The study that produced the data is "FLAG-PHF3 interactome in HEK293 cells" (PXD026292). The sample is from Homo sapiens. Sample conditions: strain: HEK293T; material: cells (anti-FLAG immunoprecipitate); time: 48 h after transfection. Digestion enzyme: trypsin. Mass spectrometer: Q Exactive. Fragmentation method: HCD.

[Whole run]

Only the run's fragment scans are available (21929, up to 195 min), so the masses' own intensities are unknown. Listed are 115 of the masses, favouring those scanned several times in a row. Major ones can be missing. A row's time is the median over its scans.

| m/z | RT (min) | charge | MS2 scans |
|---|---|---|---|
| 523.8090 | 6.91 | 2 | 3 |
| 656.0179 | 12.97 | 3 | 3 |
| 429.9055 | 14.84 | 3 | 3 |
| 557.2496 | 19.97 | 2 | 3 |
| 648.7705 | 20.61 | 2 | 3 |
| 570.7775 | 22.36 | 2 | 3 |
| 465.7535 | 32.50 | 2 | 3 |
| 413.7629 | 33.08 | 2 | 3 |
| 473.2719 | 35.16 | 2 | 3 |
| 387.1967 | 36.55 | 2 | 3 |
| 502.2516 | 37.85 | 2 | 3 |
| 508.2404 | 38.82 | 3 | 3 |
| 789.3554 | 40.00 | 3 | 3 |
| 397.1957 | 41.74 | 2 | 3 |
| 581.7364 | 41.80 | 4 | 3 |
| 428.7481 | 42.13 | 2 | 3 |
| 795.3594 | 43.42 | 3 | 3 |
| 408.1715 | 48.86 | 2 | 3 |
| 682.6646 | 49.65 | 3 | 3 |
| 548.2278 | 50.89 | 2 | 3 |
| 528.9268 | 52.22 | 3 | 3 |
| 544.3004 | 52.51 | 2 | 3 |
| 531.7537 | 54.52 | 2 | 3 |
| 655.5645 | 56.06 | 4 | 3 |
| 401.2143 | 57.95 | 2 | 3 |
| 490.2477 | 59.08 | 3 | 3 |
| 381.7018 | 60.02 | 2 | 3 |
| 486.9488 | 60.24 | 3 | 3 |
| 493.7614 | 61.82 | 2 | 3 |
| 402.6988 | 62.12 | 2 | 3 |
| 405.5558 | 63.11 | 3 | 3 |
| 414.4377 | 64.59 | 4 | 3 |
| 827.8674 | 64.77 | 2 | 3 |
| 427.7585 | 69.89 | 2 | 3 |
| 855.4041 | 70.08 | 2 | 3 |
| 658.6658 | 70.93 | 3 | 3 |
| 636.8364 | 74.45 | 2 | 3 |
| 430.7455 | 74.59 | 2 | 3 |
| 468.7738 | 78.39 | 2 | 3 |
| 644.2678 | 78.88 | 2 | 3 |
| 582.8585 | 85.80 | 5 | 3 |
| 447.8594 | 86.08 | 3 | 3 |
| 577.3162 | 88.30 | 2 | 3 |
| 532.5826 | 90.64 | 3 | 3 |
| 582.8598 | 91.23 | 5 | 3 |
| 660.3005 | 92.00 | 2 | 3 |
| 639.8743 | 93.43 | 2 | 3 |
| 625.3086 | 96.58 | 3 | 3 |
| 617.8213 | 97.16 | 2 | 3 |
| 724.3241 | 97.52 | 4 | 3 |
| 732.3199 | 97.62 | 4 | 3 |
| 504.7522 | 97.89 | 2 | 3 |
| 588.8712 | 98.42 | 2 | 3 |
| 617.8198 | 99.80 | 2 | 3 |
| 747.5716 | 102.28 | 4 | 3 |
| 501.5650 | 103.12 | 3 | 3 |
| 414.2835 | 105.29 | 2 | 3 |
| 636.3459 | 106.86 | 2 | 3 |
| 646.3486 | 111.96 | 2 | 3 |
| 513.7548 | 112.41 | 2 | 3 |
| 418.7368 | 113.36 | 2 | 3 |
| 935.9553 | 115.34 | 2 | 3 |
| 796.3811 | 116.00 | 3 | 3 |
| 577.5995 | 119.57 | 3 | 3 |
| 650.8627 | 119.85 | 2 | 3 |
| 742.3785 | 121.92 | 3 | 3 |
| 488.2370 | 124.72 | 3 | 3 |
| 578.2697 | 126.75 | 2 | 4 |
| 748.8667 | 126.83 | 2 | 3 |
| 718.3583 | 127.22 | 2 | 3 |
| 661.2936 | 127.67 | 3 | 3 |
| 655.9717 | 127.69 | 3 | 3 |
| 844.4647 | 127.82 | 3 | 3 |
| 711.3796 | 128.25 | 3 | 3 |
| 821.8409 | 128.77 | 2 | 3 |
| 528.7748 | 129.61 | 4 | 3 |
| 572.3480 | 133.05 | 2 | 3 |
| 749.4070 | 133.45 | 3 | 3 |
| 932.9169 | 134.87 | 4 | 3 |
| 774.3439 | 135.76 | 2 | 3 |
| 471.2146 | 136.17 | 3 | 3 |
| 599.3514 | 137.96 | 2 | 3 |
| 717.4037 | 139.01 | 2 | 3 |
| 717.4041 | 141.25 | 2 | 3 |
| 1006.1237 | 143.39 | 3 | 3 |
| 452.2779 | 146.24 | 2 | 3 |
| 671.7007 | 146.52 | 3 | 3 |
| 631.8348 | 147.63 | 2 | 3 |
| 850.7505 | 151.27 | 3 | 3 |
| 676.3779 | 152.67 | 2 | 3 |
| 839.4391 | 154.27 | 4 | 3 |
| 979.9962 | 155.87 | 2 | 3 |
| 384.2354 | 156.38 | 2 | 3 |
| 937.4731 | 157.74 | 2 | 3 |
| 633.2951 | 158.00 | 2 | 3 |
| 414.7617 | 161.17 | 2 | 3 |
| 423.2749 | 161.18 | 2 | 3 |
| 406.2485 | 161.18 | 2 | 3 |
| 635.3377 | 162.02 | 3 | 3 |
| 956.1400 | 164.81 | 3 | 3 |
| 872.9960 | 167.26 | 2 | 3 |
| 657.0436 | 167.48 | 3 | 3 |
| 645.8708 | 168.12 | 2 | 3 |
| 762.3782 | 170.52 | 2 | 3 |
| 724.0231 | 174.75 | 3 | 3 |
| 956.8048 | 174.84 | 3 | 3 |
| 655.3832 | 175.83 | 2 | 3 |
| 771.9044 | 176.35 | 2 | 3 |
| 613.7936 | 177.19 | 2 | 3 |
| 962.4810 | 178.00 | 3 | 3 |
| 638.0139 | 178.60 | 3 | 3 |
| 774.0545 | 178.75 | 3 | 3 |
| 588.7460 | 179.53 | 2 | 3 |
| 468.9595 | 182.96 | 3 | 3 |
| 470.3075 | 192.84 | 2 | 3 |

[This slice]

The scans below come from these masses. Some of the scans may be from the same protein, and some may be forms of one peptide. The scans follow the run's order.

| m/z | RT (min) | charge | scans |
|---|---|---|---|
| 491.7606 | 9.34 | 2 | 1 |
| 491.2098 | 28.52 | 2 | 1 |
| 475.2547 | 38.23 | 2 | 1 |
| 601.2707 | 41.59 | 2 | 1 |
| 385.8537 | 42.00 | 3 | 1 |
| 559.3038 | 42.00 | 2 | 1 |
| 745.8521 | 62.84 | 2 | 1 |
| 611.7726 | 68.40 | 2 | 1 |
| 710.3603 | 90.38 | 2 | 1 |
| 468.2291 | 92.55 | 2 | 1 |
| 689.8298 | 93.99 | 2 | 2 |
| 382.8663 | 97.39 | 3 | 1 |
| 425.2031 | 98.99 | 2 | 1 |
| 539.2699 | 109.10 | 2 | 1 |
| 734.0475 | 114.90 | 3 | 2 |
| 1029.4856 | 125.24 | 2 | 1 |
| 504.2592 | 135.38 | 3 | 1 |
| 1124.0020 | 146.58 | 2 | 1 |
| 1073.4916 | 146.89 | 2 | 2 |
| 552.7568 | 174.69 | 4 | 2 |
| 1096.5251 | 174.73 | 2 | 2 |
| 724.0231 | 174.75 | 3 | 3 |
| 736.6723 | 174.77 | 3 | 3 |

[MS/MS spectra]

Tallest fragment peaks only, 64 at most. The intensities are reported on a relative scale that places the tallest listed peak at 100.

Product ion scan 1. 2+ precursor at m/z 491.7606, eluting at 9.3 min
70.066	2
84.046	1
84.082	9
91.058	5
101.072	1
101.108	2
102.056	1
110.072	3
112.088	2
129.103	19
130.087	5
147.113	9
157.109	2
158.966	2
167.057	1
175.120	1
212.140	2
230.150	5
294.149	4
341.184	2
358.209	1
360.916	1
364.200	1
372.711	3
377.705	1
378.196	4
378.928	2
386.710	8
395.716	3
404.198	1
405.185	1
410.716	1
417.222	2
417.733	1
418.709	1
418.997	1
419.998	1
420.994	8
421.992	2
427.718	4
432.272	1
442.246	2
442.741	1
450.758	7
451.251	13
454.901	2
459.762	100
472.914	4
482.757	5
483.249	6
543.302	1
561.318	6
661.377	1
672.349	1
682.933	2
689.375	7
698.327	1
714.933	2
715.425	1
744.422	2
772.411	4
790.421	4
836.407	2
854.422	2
Top candidate: RKFEQM(ox)K
P(correct): 0.99
From: Polyadenylate-binding protein 1 (PABPC1, P11940)
Peak annotations: 147.113 = y1; 294.149 = y2; 432.272 = b3; 561.318 = b4; 689.375 = b5; 836.407 = b6; 418.709 = b6^2; 129.103 = y1-H2O; 130.087 = y1-NH3; 230.150 = y2-CH4SO; 358.209 = y3-CH4SO; 404.198 = y3-H2O; 405.185 = y3-NH3; 543.302 = b4-H2O; 672.349 = b5-NH3; 772.411 = b6-CH4SO; 661.377 = a5; 459.762 = prec-CH4SO^2; 482.757 = prec-H2O^2; 483.249 = prec-NH3^2; 84.046 = Imm-E-H2O; 84.082 = Imm-K-NH3; 101.072 = Imm-Q; 101.108 = Imm-K; 102.056 = Imm-E; 112.088 = Imm-R-NH3

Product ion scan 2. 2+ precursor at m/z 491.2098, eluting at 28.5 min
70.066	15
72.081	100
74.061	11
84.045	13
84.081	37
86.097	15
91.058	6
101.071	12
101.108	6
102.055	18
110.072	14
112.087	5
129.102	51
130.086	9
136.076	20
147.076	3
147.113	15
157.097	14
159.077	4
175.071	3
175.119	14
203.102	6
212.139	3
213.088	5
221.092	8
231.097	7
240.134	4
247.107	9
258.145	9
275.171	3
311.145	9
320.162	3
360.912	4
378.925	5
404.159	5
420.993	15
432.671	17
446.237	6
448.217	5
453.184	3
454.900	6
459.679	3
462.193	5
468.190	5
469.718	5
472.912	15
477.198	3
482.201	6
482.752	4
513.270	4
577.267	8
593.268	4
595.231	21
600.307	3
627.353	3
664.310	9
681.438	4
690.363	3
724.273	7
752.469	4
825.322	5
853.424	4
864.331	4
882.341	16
Top candidate: VGTEC(mmts)GNQK
P(correct): 0.99
From: Filamin-A (FLNA, P21333)
Peak annotations: 147.113 = y1; 275.171 = y2; 446.237 = y4; 595.231 = y5; 724.273 = y6; 825.322 = y7; 882.341 = y8; 157.097 = b2; 258.145 = b3; 130.086 = y1-NH3; 404.159 = y7-H2O^2; 864.331 = y8-H2O; 432.671 = y8-H2O^2; 240.134 = b3-H2O; 129.102 = a2; 482.201 = prec-H2O^2; 159.077 = int(GT); 203.102 = int(TE-CO); 213.088 = int(TE-H2O); 231.097 = int(TE); 72.081 = Imm-V; 74.061 = Imm-T; 84.045 = Imm-E-H2O; 84.081 = Imm-K-NH3; 101.071 = Imm-Q; 101.108 = Imm-K; 102.055 = Imm-E

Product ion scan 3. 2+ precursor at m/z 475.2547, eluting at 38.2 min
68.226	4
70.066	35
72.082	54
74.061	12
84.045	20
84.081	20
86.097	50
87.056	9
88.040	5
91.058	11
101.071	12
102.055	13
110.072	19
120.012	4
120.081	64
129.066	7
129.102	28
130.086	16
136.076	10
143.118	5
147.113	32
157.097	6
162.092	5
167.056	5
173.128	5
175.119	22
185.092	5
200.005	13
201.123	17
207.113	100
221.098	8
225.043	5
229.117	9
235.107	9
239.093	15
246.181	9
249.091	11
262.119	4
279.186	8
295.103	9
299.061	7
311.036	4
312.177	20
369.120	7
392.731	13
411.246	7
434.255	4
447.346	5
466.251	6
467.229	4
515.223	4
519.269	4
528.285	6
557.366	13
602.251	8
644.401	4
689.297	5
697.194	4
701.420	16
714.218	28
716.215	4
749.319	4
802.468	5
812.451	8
Top candidate: M(ox)TGSPTLVK
P(correct): 0.99
From: Forkhead box protein P4 (FOXP4, Q8IVH2)
Peak annotations: 147.113 = y1; 246.181 = y2; 557.366 = y5; 279.186 = y5^2; 644.401 = y6; 701.420 = y7; 802.468 = y8; 249.091 = b2; 129.102 = y1-H2O; 130.086 = y1-NH3; 392.731 = y8-H2O^2; 185.092 = b2-CH4SO; 221.098 = a2; 466.251 = prec-H2O^2; 70.066 = Imm-P; 72.082 = Imm-V; 74.061 = Imm-T; 84.081 = Imm-K-NH3; 86.097 = Imm-L/I

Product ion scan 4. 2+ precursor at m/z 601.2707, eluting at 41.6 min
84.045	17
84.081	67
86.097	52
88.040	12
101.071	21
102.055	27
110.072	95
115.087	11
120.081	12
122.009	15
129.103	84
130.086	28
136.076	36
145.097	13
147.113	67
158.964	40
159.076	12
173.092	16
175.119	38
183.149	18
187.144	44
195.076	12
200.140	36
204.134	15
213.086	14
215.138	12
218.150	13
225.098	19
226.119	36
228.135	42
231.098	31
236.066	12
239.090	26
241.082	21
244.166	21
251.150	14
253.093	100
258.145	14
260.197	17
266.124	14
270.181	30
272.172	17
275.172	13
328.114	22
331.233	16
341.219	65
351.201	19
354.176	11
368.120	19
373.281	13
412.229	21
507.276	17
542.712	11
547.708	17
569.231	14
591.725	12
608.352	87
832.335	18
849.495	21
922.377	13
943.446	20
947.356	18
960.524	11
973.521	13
Top candidate: EESC(mmts)VPVHQK
P(correct): 0.99
From: A-kinase anchor protein 1, mitochondrial (AKAP1, Q92667)
Peak annotations: 147.113 = y1; 275.172 = y2; 412.229 = y3; 608.352 = y5; 943.446 = y8; 129.103 = y1-H2O; 130.086 = y1-NH3; 258.145 = y2-NH3; 241.082 = b2-H2O; 328.114 = b3-H2O; 102.055 = a1; 231.098 = a2; 84.045 = Imm-E-H2O; 84.081 = Imm-K-NH3; 101.071 = Imm-Q; 110.072 = Imm-H

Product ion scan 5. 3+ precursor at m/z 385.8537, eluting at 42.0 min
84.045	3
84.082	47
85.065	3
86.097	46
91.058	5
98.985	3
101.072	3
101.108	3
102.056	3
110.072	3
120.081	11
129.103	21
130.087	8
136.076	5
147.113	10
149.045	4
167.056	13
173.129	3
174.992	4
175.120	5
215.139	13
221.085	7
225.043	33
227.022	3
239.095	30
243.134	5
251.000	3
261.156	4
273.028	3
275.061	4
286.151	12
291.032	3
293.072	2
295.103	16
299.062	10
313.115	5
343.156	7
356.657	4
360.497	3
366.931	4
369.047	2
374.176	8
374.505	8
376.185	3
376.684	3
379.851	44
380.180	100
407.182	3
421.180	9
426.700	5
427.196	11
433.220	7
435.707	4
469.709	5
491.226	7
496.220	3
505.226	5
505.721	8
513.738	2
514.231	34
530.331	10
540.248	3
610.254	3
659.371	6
Top candidate: REFIQEPAK with a calcium ion in place of two protons (+37.947 Da); the site is not settled
P(correct): 0.90
From: Protein arginine N-methyltransferase 5 (PRMT5, O14744)
Peak annotations: 147.113 = y1; 610.254 = y5; 435.707 = y7^2; 286.151 = b2; 433.220 = b3; 421.180 = b6^2; 469.709 = b7^2; 505.226 = b8^2; 129.103 = y1-H2O; 130.087 = y1-NH3; 426.700 = y7-H2O^2; 427.196 = y7-NH3^2; 491.226 = y8-H2O^2; 496.220 = b8-H2O^2; 379.851 = prec-H2O^3; 380.180 = prec-NH3^3; 84.045 = Imm-E-H2O; 84.082 = Imm-K-NH3; 86.097 = Imm-L/I; 101.072 = Imm-Q; 101.108 = Imm-K; 102.056 = Imm-E; 120.081 = Imm-F

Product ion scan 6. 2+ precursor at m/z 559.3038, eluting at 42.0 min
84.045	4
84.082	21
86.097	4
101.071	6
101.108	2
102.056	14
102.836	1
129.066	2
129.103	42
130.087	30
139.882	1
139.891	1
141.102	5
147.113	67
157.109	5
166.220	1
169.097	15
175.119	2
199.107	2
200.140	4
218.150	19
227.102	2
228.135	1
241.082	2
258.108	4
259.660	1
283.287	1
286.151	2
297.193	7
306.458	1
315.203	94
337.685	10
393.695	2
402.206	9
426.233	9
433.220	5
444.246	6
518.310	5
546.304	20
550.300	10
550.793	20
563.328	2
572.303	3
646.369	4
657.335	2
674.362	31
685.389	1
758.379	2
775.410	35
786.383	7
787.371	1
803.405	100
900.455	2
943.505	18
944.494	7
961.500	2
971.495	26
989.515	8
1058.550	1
Compared with scan 5, the neutral mass is about 37.95 Da lighter. The peaks in common include scan 5's b2, b3 and y1. Moved by the same mass, divided by the ion's charge: scan 5's b6^2 to 402.206, y5 to 572.303.
Top candidate: REFIQEPAK
P(correct): 0.99
From: Protein arginine N-methyltransferase 5 (PRMT5, O14744)
Peak annotations: 147.113 = y1; 218.150 = y2; 315.203 = y3; 444.246 = y4; 572.303 = y5; 685.389 = y6; 961.500 = y8; 286.151 = b2; 433.220 = b3; 546.304 = b4; 674.362 = b5; 337.685 = b5^2; 803.405 = b6; 402.206 = b6^2; 900.455 = b7; 971.495 = b8; 129.103 = y1-H2O; 130.087 = y1-NH3; 200.140 = y2-H2O; 297.193 = y3-H2O; 426.233 = y4-H2O; 657.335 = b5-NH3; 786.383 = b6-NH3; 393.695 = b6-NH3^2; 518.310 = a4; 646.369 = a5; 775.410 = a6; 943.505 = a8; 550.300 = prec-H2O^2; 550.793 = prec-NH3^2; 141.102 = int(PA-CO); 169.097 = int(PA); 199.107 = int(EP-CO); 227.102 = int(EP); 258.108 = int(QE); 84.045 = Imm-E-H2O; 84.082 = Imm-K-NH3; 86.097 = Imm-L/I; 101.071 = Imm-Q; 101.108 = Imm-K; 102.056 = Imm-E

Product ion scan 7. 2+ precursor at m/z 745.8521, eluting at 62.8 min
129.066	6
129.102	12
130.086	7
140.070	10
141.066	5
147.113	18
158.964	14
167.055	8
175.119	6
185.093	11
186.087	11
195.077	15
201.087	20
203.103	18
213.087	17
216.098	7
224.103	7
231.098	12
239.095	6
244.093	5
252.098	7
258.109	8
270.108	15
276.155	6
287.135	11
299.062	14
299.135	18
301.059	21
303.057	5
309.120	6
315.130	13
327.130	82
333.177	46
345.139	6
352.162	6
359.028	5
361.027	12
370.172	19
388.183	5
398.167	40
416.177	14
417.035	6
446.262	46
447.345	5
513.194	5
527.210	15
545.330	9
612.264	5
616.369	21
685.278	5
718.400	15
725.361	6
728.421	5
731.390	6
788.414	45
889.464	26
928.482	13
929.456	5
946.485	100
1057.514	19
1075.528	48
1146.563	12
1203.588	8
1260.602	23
Top candidate: ETGGAEGTGDAVLGEK
P(correct): 0.99
From: A-kinase anchor protein 1, mitochondrial (AKAP1, Q92667)
Peak annotations: 147.113 = y1; 276.155 = y2; 333.177 = y3; 446.262 = y4; 545.330 = y5; 616.369 = y6; 731.390 = y7; 788.414 = y8; 889.464 = y9; 946.485 = y10; 1075.528 = y11; 1146.563 = y12; 1203.588 = y13; 1260.602 = y14; 231.098 = b2; 345.139 = b4; 416.177 = b5; 129.102 = y1-H2O; 130.086 = y1-NH3; 928.482 = y10-H2O; 929.456 = y10-NH3; 1057.514 = y11-H2O; 213.087 = b2-H2O; 270.108 = b3-H2O; 327.130 = b4-H2O; 398.167 = b5-H2O; 527.210 = b6-H2O; 685.278 = b8-H2O; 203.103 = a2; 388.183 = a5; 129.066 = int(GA); 186.087 = int(GGA); 201.087 = int(AE); 216.098 = int(TGG); 244.093 = int(GDA); 258.109 = int(GAE); 287.135 = int(TGGA); 315.130 = int(GGAE)

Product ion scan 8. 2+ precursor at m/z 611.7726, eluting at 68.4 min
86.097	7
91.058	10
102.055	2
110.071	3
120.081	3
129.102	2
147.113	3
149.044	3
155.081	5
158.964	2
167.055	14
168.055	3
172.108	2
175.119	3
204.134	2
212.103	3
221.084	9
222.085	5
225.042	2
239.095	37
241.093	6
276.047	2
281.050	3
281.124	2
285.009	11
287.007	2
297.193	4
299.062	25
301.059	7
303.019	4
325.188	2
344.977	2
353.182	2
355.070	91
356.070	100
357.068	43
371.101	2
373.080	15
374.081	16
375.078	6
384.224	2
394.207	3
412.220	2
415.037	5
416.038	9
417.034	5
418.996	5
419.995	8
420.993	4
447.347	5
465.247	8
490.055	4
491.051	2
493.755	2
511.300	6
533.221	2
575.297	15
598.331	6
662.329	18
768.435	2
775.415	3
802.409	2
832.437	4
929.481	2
Top candidate: C(mmts)SGPGLSPGM(ox)VR
P(correct): 0.90
From: Filamin-A (FLNA, P21333)
Peak annotations: 175.119 = y1; 575.297 = y5; 662.329 = y6; 775.415 = y7; 832.437 = y8; 929.481 = y9; 465.247 = y9^2; 493.755 = y10^2; 511.300 = y5-CH4SO; 598.331 = y6-CH4SO; 768.435 = y8-CH4SO; 276.047 = b3-H2O; 86.097 = Imm-L/I

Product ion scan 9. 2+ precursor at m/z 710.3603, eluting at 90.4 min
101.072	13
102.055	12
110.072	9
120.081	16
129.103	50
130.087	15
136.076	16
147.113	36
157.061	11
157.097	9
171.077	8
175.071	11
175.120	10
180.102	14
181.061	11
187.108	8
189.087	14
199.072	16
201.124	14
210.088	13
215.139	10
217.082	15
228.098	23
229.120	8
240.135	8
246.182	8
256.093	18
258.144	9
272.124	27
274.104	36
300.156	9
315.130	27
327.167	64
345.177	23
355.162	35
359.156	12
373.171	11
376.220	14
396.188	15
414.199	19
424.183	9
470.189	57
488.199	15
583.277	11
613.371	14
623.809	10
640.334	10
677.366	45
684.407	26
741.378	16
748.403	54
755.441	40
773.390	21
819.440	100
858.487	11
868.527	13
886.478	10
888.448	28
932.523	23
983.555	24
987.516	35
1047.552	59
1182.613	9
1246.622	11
Top candidate: ESGVDIAAGNM(ox)LVK
P(correct): 0.99
From: Trifunctional purine biosynthetic protein adenosine-3 (GART, P22102)
Peak annotations: 147.113 = y1; 246.182 = y2; 677.366 = y6; 748.403 = y7; 819.440 = y8; 932.523 = y9; 1047.552 = y10; 217.082 = b2; 274.104 = b3; 373.171 = b4; 488.199 = b5; 129.103 = y1-H2O; 130.087 = y1-NH3; 613.371 = y6-CH4SO; 684.407 = y7-CH4SO; 755.441 = y8-CH4SO; 868.527 = y9-CH4SO; 983.555 = y10-CH4SO; 199.072 = b2-H2O; 256.093 = b3-H2O; 355.162 = b4-H2O; 470.189 = b5-H2O; 583.277 = b6-H2O; 102.055 = a1; 189.087 = a2; 345.177 = a4; 157.097 = int(GV); 201.124 = int(DI-CO); 229.120 = int(DI); 272.124 = int(GVD); 300.156 = int(DIA); 359.156 = int(SGVD)

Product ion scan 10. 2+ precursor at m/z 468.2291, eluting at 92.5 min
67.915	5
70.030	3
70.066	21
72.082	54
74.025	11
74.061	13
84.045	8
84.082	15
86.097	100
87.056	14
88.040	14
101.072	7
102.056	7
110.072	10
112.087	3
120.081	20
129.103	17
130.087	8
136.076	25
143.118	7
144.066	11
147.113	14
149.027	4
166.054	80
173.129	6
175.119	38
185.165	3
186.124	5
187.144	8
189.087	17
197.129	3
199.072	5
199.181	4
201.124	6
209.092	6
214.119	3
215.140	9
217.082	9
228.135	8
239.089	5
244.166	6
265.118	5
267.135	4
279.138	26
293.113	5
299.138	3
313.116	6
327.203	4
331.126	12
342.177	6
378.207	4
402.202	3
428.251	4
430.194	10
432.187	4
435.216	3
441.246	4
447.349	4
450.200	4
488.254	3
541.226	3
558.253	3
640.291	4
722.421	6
Top candidate: DTNVQVLM(ox)
P(correct): 0.99
From: Protein arginine N-methyltransferase 5 (PRMT5, O14744)
Peak annotations: 166.054 = y1; 279.138 = y2; 378.207 = y3; 217.082 = b2; 331.126 = b3; 430.194 = b4; 558.253 = b5; 102.056 = y1-CH4SO; 215.140 = y2-CH4SO; 488.254 = y4-H2O; 199.072 = b2-H2O; 313.116 = b3-H2O; 541.226 = b5-NH3; 640.291 = b6-NH3; 88.040 = a1; 189.087 = a2; 402.202 = a4; 186.124 = int(NV-CO); 214.119 = int(NV); 228.135 = int(VQ); 327.203 = int(VQV); 342.177 = int(NVQ); 441.246 = int(NVQV); 72.082 = Imm-V; 74.061 = Imm-T; 84.045 = Imm-Q-NH3; 86.097 = Imm-L/I; 87.056 = Imm-N; 101.072 = Imm-Q

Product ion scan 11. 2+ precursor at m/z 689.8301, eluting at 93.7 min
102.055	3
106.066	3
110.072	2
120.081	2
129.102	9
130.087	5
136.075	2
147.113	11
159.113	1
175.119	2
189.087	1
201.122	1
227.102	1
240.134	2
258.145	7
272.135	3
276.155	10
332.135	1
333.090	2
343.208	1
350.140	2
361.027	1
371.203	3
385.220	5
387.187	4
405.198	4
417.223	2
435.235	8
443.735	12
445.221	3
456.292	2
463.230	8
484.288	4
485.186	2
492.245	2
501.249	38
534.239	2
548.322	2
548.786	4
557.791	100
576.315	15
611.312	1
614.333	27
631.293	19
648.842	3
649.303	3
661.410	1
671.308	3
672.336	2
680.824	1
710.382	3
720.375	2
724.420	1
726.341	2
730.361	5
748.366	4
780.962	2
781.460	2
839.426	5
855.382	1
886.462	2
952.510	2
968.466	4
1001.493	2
Top candidate: C(triox)LLDRVPEEEK
P(correct): 0.90
From: Protein arginine N-methyltransferase 5 (PRMT5, O14744)
Peak annotations: 147.113 = y1; 276.155 = y2; 405.198 = y3; 534.239 = y4; 631.293 = y5; 730.361 = y6; 886.462 = y7; 443.735 = y7^2; 1001.493 = y8; 501.249 = y8^2; 557.791 = y9^2; 614.333 = y10^2; 649.303 = b5; 748.366 = b6; 129.102 = y1-H2O; 130.087 = y1-NH3; 258.145 = y2-H2O; 387.187 = y3-H2O; 492.245 = y8-H2O^2; 548.786 = y9-H2O^2; 720.375 = a6; 680.824 = prec-H2O^2; 227.102 = int(PE); 272.135 = int(DR); 371.203 = int(DRV); 385.220 = int(LDR); 484.288 = int(LDRV); 485.186 = int(PEEE); 102.055 = Imm-E

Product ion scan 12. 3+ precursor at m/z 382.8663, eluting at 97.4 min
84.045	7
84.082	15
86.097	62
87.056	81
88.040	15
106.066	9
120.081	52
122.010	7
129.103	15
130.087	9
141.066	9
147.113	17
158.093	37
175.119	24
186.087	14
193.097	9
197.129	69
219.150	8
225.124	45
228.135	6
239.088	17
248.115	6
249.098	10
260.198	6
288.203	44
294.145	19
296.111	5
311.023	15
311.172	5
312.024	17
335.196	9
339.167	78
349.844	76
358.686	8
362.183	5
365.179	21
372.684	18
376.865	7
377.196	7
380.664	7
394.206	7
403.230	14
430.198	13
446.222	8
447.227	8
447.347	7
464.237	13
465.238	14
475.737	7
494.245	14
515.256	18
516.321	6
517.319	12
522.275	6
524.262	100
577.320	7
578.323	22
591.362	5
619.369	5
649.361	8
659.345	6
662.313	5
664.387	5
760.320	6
Top candidate: VPLVAPEDLR + a calcium ion in place of two protons (+37.947 Da) (site open)
P(correct): 0.90
From: Protein arginine N-methyltransferase 5 (PRMT5, O14744)
Peak annotations: 175.119 = y1; 288.203 = y2; 403.230 = y3; 475.737 = y8^2; 524.262 = y9^2; 349.844 = y9^3; 197.129 = b2; 158.093 = y1-NH3; 515.256 = y9-H2O^2; 376.865 = prec-H2O^3; 86.097 = Imm-L/I; 88.040 = Imm-D; 377.196 = prec-H2O^3 isotope

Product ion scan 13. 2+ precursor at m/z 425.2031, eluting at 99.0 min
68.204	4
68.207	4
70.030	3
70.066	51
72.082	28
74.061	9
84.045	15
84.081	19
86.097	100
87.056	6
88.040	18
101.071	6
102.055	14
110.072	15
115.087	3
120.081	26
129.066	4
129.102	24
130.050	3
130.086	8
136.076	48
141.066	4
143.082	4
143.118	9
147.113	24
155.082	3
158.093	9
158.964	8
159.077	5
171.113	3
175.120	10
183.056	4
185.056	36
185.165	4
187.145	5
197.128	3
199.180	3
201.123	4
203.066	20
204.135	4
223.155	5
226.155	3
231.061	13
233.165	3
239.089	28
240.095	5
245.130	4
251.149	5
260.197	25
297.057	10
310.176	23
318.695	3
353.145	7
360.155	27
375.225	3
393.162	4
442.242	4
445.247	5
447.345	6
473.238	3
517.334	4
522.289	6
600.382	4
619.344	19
Top candidate: DDPFDIK
P(correct): 0.95
From: Nonsense-mediated mRNA decay factor SMG8 (SMG8, Q8ND04)
Peak annotations: 147.113 = y1; 260.197 = y2; 375.225 = y3; 522.289 = y4; 619.344 = y5; 310.176 = y5^2; 231.061 = b2; 129.102 = y1-H2O; 130.086 = y1-NH3; 88.040 = a1; 203.066 = a2; 245.130 = int(PF); 360.155 = int(DPF); 473.238 = int(PFDI); 70.066 = Imm-P; 84.081 = Imm-K-NH3; 86.097 = Imm-L/I; 120.081 = Imm-F

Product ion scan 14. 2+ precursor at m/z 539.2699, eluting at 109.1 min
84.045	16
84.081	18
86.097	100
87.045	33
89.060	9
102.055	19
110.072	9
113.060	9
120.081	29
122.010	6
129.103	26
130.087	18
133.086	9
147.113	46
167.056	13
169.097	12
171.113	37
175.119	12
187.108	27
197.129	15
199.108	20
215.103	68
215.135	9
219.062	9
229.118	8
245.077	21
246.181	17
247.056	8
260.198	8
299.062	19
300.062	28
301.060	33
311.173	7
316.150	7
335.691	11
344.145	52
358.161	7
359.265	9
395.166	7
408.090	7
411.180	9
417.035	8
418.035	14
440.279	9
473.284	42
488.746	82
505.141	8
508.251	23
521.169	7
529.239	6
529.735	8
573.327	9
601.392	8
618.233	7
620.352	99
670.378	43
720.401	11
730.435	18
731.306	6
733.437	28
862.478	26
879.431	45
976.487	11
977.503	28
Top candidate: TPC(mmts)EEILVK
P(correct): 0.99
From: Filamin-A (FLNA, P21333)
Peak annotations: 147.113 = y1; 246.181 = y2; 359.265 = y3; 601.392 = y5; 730.435 = y6; 879.431 = y7; 976.487 = y8; 488.746 = y8^2; 199.108 = b2; 129.103 = y1-H2O; 130.087 = y1-NH3; 171.113 = a2; 408.090 = int(C(mmts)EE); 505.141 = int(PC(mmts)EE); 731.306 = int(PC(mmts)EEIL); 84.045 = Imm-E-H2O; 84.081 = Imm-K-NH3; 86.097 = Imm-L/I; 102.055 = Imm-E
Likely also present: VDEIFGQLR (2+), giving 175.119 = y1; 215.103 = b2; 344.145 = b3; 473.284 = y4; 620.352 = y5; 733.437 = y6; 862.478 = y7; 977.503 = y8

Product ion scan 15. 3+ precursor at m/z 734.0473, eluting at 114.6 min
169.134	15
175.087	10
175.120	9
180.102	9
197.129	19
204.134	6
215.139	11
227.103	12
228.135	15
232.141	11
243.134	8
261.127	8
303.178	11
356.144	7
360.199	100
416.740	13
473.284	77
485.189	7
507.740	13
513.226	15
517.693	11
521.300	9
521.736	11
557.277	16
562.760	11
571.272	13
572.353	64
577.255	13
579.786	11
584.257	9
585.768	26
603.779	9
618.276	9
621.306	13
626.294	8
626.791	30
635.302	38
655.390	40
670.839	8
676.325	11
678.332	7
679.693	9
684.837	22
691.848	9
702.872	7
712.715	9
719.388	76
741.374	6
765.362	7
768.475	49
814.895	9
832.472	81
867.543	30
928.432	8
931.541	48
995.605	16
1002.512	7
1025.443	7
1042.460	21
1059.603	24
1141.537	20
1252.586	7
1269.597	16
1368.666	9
Top candidate: VPEEEKDTNVQVLM(ox)VLGAGR
P(correct): 0.99
From: Protein arginine N-methyltransferase 5 (PRMT5, O14744)
Peak annotations: 175.120 = y1; 232.141 = y2; 303.178 = y3; 360.199 = y4; 473.284 = y5; 572.353 = y6; 719.388 = y7; 832.472 = y8; 416.740 = y8^2; 931.541 = y9; 1059.603 = y10; 1002.512 = y18^2; 197.129 = b2; 584.257 = b5; 928.432 = b8; 1042.460 = b9; 521.736 = b9^2; 1141.537 = b10; 571.272 = b10^2; 1269.597 = b11; 635.302 = b11^2; 1368.666 = b12; 684.837 = b12^2; 741.374 = b13^2; 814.895 = b14^2; 655.390 = y7-CH4SO; 768.475 = y8-CH4SO; 867.543 = y9-CH4SO; 995.605 = y10-CH4SO; 1025.443 = b9-NH3; 513.226 = b9-NH3^2; 562.760 = b10-NH3^2; 626.294 = b11-H2O^2; 626.791 = b11-NH3^2; 676.325 = b12-NH3^2; 169.134 = a2; 712.715 = prec-CH4SO^3; 227.103 = int(PE); 228.135 = int(VQ); 261.127 = int(LM(ox)); 356.144 = int(PEE); 485.189 = int(PEEE)

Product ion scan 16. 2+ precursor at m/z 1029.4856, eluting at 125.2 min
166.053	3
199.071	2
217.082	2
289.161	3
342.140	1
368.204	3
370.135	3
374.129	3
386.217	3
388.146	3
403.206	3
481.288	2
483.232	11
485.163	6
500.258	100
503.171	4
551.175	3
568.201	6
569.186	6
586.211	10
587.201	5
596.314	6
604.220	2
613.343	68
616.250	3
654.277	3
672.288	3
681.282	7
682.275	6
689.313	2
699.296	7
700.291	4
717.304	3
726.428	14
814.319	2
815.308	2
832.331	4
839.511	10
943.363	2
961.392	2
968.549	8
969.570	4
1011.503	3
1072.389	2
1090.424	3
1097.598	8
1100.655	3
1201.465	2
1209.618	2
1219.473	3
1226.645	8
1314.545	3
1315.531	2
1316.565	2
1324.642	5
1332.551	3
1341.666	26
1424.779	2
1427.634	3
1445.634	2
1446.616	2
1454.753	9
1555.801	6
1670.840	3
Top candidate: none found

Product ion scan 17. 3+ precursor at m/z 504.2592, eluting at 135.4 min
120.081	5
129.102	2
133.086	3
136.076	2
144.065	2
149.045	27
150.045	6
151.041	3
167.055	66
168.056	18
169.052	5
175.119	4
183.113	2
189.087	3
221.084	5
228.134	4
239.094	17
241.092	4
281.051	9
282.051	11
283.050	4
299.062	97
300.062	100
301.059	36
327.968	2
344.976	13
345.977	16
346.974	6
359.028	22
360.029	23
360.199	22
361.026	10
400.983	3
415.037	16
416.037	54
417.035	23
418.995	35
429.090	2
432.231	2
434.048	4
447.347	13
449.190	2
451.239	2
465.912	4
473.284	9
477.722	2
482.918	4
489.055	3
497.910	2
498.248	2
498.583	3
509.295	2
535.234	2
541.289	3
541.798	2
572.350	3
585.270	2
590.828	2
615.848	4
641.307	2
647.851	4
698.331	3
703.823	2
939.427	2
Top candidate: unidentified

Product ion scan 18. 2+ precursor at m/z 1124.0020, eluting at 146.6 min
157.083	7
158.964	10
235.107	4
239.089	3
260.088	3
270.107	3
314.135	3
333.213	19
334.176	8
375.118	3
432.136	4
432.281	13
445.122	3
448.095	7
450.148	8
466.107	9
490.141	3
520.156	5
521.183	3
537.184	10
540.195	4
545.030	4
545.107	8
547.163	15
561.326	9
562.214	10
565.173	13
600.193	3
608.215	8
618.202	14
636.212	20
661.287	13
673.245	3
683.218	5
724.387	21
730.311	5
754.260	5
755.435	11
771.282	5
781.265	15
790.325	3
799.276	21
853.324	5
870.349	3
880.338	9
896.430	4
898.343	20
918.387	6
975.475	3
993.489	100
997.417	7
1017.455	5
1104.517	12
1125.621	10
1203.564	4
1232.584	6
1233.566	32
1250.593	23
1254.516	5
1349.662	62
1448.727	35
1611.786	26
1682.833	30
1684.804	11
Top candidate: DGSC(mmts)GVAYVVQEPGDYEVSVK
P(correct): 0.99
From: Filamin-A (FLNA, P21333)
Peak annotations: 333.213 = y3; 432.281 = y4; 561.326 = y5; 724.387 = y6; 896.430 = y8; 993.489 = y9; 1250.593 = y11; 1349.662 = y12; 1448.727 = y13; 1611.786 = y14; 1682.833 = y15; 260.088 = b3; 466.107 = b5; 565.173 = b6; 636.212 = b7; 799.276 = b8; 898.343 = b9; 997.417 = b10; 1254.516 = b12; 975.475 = y9-H2O; 1104.517 = y10-H2O; 1232.584 = y11-H2O; 1233.566 = y11-NH3; 448.095 = b5-H2O; 547.163 = b6-H2O; 618.202 = b7-H2O; 781.265 = b8-H2O; 880.338 = b9-H2O; 537.184 = a6; 608.215 = a7; 771.282 = a8; 870.349 = a9; 235.107 = int(AY); 270.107 = int(PGD); 334.176 = int(VAY); 562.214 = int(PGDYE); 661.287 = int(PGDYEV)

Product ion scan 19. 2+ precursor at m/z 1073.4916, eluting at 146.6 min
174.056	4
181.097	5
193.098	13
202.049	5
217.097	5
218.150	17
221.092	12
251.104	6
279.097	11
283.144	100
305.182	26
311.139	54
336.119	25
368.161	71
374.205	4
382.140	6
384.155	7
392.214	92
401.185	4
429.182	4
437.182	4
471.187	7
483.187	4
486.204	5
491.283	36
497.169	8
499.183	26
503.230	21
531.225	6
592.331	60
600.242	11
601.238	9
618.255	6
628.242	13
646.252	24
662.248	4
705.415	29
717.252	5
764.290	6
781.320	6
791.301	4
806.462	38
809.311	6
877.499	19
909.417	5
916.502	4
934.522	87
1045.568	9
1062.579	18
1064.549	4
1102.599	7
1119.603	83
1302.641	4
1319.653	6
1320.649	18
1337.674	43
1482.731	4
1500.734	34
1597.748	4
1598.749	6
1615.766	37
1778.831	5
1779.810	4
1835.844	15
Top candidate: unassigned

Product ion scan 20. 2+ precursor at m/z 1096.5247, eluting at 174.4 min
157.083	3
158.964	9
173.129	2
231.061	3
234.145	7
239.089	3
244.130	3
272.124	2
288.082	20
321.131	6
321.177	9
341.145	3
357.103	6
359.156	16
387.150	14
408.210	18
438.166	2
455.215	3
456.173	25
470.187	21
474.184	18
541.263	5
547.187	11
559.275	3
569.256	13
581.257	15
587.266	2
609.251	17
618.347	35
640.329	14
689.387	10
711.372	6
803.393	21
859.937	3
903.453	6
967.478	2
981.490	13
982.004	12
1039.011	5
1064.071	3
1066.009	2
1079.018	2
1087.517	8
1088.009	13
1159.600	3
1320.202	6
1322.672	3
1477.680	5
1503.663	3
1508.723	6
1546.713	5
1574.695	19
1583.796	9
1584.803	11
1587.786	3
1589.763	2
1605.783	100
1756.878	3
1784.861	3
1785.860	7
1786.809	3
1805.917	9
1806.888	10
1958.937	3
Top candidate: unassigned

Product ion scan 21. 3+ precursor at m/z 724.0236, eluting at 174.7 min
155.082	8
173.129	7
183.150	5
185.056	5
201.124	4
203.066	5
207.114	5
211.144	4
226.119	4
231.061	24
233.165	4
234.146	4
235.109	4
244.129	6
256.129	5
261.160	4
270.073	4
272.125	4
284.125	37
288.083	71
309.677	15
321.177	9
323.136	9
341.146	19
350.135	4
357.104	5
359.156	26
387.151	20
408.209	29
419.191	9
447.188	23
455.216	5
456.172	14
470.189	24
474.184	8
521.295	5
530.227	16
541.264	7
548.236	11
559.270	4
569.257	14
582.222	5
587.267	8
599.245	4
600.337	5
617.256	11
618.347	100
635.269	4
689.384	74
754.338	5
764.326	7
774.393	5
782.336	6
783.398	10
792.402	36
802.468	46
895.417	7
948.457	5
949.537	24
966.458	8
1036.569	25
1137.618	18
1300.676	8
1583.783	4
Top candidate: DDGVSIPGEYTSFLAPISSSK
P(correct): 0.99
From: Protein arginine N-methyltransferase 5 (PRMT5, O14744)
Peak annotations: 234.146 = y2; 321.177 = y3; 408.209 = y4; 521.295 = y5; 618.347 = y6; 309.677 = y6^2; 689.384 = y7; 802.468 = y8; 949.537 = y9; 1036.569 = y10; 1137.618 = y11; 1300.676 = y12; 792.402 = y15^2; 231.061 = b2; 288.083 = b3; 387.151 = b4; 474.184 = b5; 587.267 = b6; 600.337 = y6-H2O; 783.398 = y15-H2O^2; 270.073 = b3-H2O; 456.172 = b5-H2O; 569.257 = b6-H2O; 203.066 = a2; 359.156 = a4; 559.270 = a6; 155.082 = int(PG); 173.129 = int(SI-CO); 183.150 = int(IP-CO); 201.124 = int(SI); 207.114 = int(SF-CO); 211.144 = int(IP); 226.119 = int(GVS-H2O); 233.165 = int(FL-CO); 235.109 = int(SF); 244.129 = int(GVS); 261.160 = int(FL); 272.125 = int(DGV); 284.125 = int(PGE); 350.135 = int(GEY); 447.188 = int(PGEY); 548.236 = int(PGEYT); 635.269 = int(PGEYTS)

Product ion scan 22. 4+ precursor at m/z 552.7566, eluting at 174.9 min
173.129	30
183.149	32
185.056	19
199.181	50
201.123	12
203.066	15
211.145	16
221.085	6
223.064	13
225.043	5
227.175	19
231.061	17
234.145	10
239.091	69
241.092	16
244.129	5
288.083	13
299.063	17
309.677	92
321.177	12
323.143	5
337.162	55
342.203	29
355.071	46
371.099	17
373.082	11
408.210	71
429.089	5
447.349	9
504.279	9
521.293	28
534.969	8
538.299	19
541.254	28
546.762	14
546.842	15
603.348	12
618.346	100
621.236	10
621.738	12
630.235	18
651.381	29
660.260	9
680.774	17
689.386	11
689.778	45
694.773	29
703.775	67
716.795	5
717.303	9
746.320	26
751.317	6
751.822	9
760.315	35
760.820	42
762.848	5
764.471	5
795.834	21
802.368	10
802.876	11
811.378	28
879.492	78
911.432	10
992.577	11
Against scan 21, the neutral mass is about 37.95 Da heavier. The peaks in common include that scan's b3, y2, y3, y4, y5, y6, y6^2 and y7. Moved by the same mass, divided by the ion's charge: that scan's y15^2 to 811.378.
Top candidate: DDGVSIPGEYTSFLAPISSSK plus a calcium ion in place of two protons (+37.947 Da), site not determined
P(correct): 0.90
From: Protein arginine N-methyltransferase 5 (PRMT5, O14744)
Peak annotations: 234.145 = y2; 321.177 = y3; 408.210 = y4; 521.293 = y5; 618.346 = y6; 309.677 = y6^2; 689.386 = y7; 762.848 = y14^2; 811.378 = y15^2; 911.432 = y17^2; 231.061 = b2; 288.083 = b3; 802.368 = y15-H2O^2; 203.066 = a2; 244.129 = int(GVS); 802.876 = y15-H2O^2 isotope

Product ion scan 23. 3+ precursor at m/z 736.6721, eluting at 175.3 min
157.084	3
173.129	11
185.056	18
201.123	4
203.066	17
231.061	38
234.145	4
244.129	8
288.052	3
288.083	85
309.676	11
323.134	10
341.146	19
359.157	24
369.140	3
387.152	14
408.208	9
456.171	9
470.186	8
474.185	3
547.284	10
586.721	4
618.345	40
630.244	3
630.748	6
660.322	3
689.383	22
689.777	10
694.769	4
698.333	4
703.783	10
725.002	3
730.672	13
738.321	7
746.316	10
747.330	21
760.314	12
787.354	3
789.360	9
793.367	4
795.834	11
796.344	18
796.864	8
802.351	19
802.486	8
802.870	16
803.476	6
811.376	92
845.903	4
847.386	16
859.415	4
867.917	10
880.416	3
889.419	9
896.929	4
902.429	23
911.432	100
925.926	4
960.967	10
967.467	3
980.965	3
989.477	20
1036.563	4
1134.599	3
The same neutral mass as scan 22, at another charge and at about the same time. Recurring here: that scan's b3, y2, y4, y6, y6^2, y7, y15^2 and y17^2.
Top candidate: DDGVSIPGEYTSFLAPISSSK, carrying a calcium ion in place of two protons (+37.947 Da) at an undetermined site
P(correct): 0.90
From: Protein arginine N-methyltransferase 5 (PRMT5, O14744)
Peak annotations: 234.145 = y2; 408.208 = y4; 618.345 = y6; 309.676 = y6^2; 689.383 = y7; 1036.563 = y10; 811.376 = y15^2; 867.917 = y16^2; 911.432 = y17^2; 960.967 = y18^2; 989.477 = y19^2; 698.333 = y20^3; 231.061 = b2; 288.083 = b3; 387.152 = b4; 474.185 = b5; 902.429 = y17-H2O^2; 980.965 = y19-NH3^2; 369.140 = b4-H2O; 456.171 = b5-H2O; 203.066 = a2; 359.157 = a4; 730.672 = prec-H2O^3; 173.129 = int(SI-CO); 201.123 = int(SI); 244.129 = int(GVS)

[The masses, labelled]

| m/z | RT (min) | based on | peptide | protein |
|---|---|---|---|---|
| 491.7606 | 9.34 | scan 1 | RKFEQM(ox)K | PABPC1 |
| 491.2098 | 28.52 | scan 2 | VGTEC(mmts)GNQK | FLNA |
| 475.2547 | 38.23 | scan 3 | M(ox)TGSPTLVK | FOXP4 |
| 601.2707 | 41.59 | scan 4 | EESC(mmts)VPVHQK | AKAP1 |
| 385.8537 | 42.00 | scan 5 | REFIQEPAK, carrying a calcium ion in place of two protons (+37.947 Da) at an undetermined site | PRMT5 |
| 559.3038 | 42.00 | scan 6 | REFIQEPAK | PRMT5 |
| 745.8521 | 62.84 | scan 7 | ETGGAEGTGDAVLGEK | AKAP1 |
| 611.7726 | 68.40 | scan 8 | C(mmts)SGPGLSPGM(ox)VR | FLNA |
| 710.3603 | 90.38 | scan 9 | ESGVDIAAGNM(ox)LVK | GART |
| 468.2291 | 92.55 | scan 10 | DTNVQVLM(ox) | PRMT5 |
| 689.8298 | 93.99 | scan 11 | C(triox)LLDRVPEEEK | PRMT5 |
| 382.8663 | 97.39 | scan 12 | VPLVAPEDLR and a calcium ion in place of two protons (+37.947 Da), position not fixed by the fragments | PRMT5 |
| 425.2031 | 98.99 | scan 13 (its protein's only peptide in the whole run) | DDPFDIK | SMG8 (rests on one peptide) |
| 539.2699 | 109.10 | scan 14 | TPC(mmts)EEILVK | FLNA |
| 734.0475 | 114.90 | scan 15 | VPEEEKDTNVQVLM(ox)VLGAGR | PRMT5 |
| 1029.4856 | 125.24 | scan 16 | unassigned | - |
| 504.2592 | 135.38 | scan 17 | unassigned | - |
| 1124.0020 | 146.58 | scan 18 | DGSC(mmts)GVAYVVQEPGDYEVSVK | FLNA |
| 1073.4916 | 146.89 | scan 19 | unassigned | - |
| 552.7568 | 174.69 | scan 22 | DDGVSIPGEYTSFLAPISSSK, carrying a calcium ion in place of two protons (+37.947 Da) at an undetermined site | PRMT5 |
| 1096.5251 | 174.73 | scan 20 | unassigned | - |
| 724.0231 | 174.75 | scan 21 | DDGVSIPGEYTSFLAPISSSK | PRMT5 |
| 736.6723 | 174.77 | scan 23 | DDGVSIPGEYTSFLAPISSSK with a calcium ion in place of two protons (+37.947 Da); the site is not settled | PRMT5 |

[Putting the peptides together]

- Scans 2, 8, 14 and 18: 4 peptides of Filamin-A (FLNA, P21333). These scans cover residues 570-578, 1453-1464, 2290-2310 and 2599-2607 of its 2647 residues.
- Scans 4 and 7: 2 peptides of A-kinase anchor protein 1, mitochondrial (AKAP1, Q92667). These scans cover residues 198-213 and 386-395 of its 903 residues.
- Scans 5, 6, 10, 11, 12, 15, 21, 22 and 23: 6 peptides of Protein arginine N-methyltransferase 5 (PRMT5, O14744). These scans cover residues 52-60, 155-164, 344-368 and 459-479 of its 637 residues.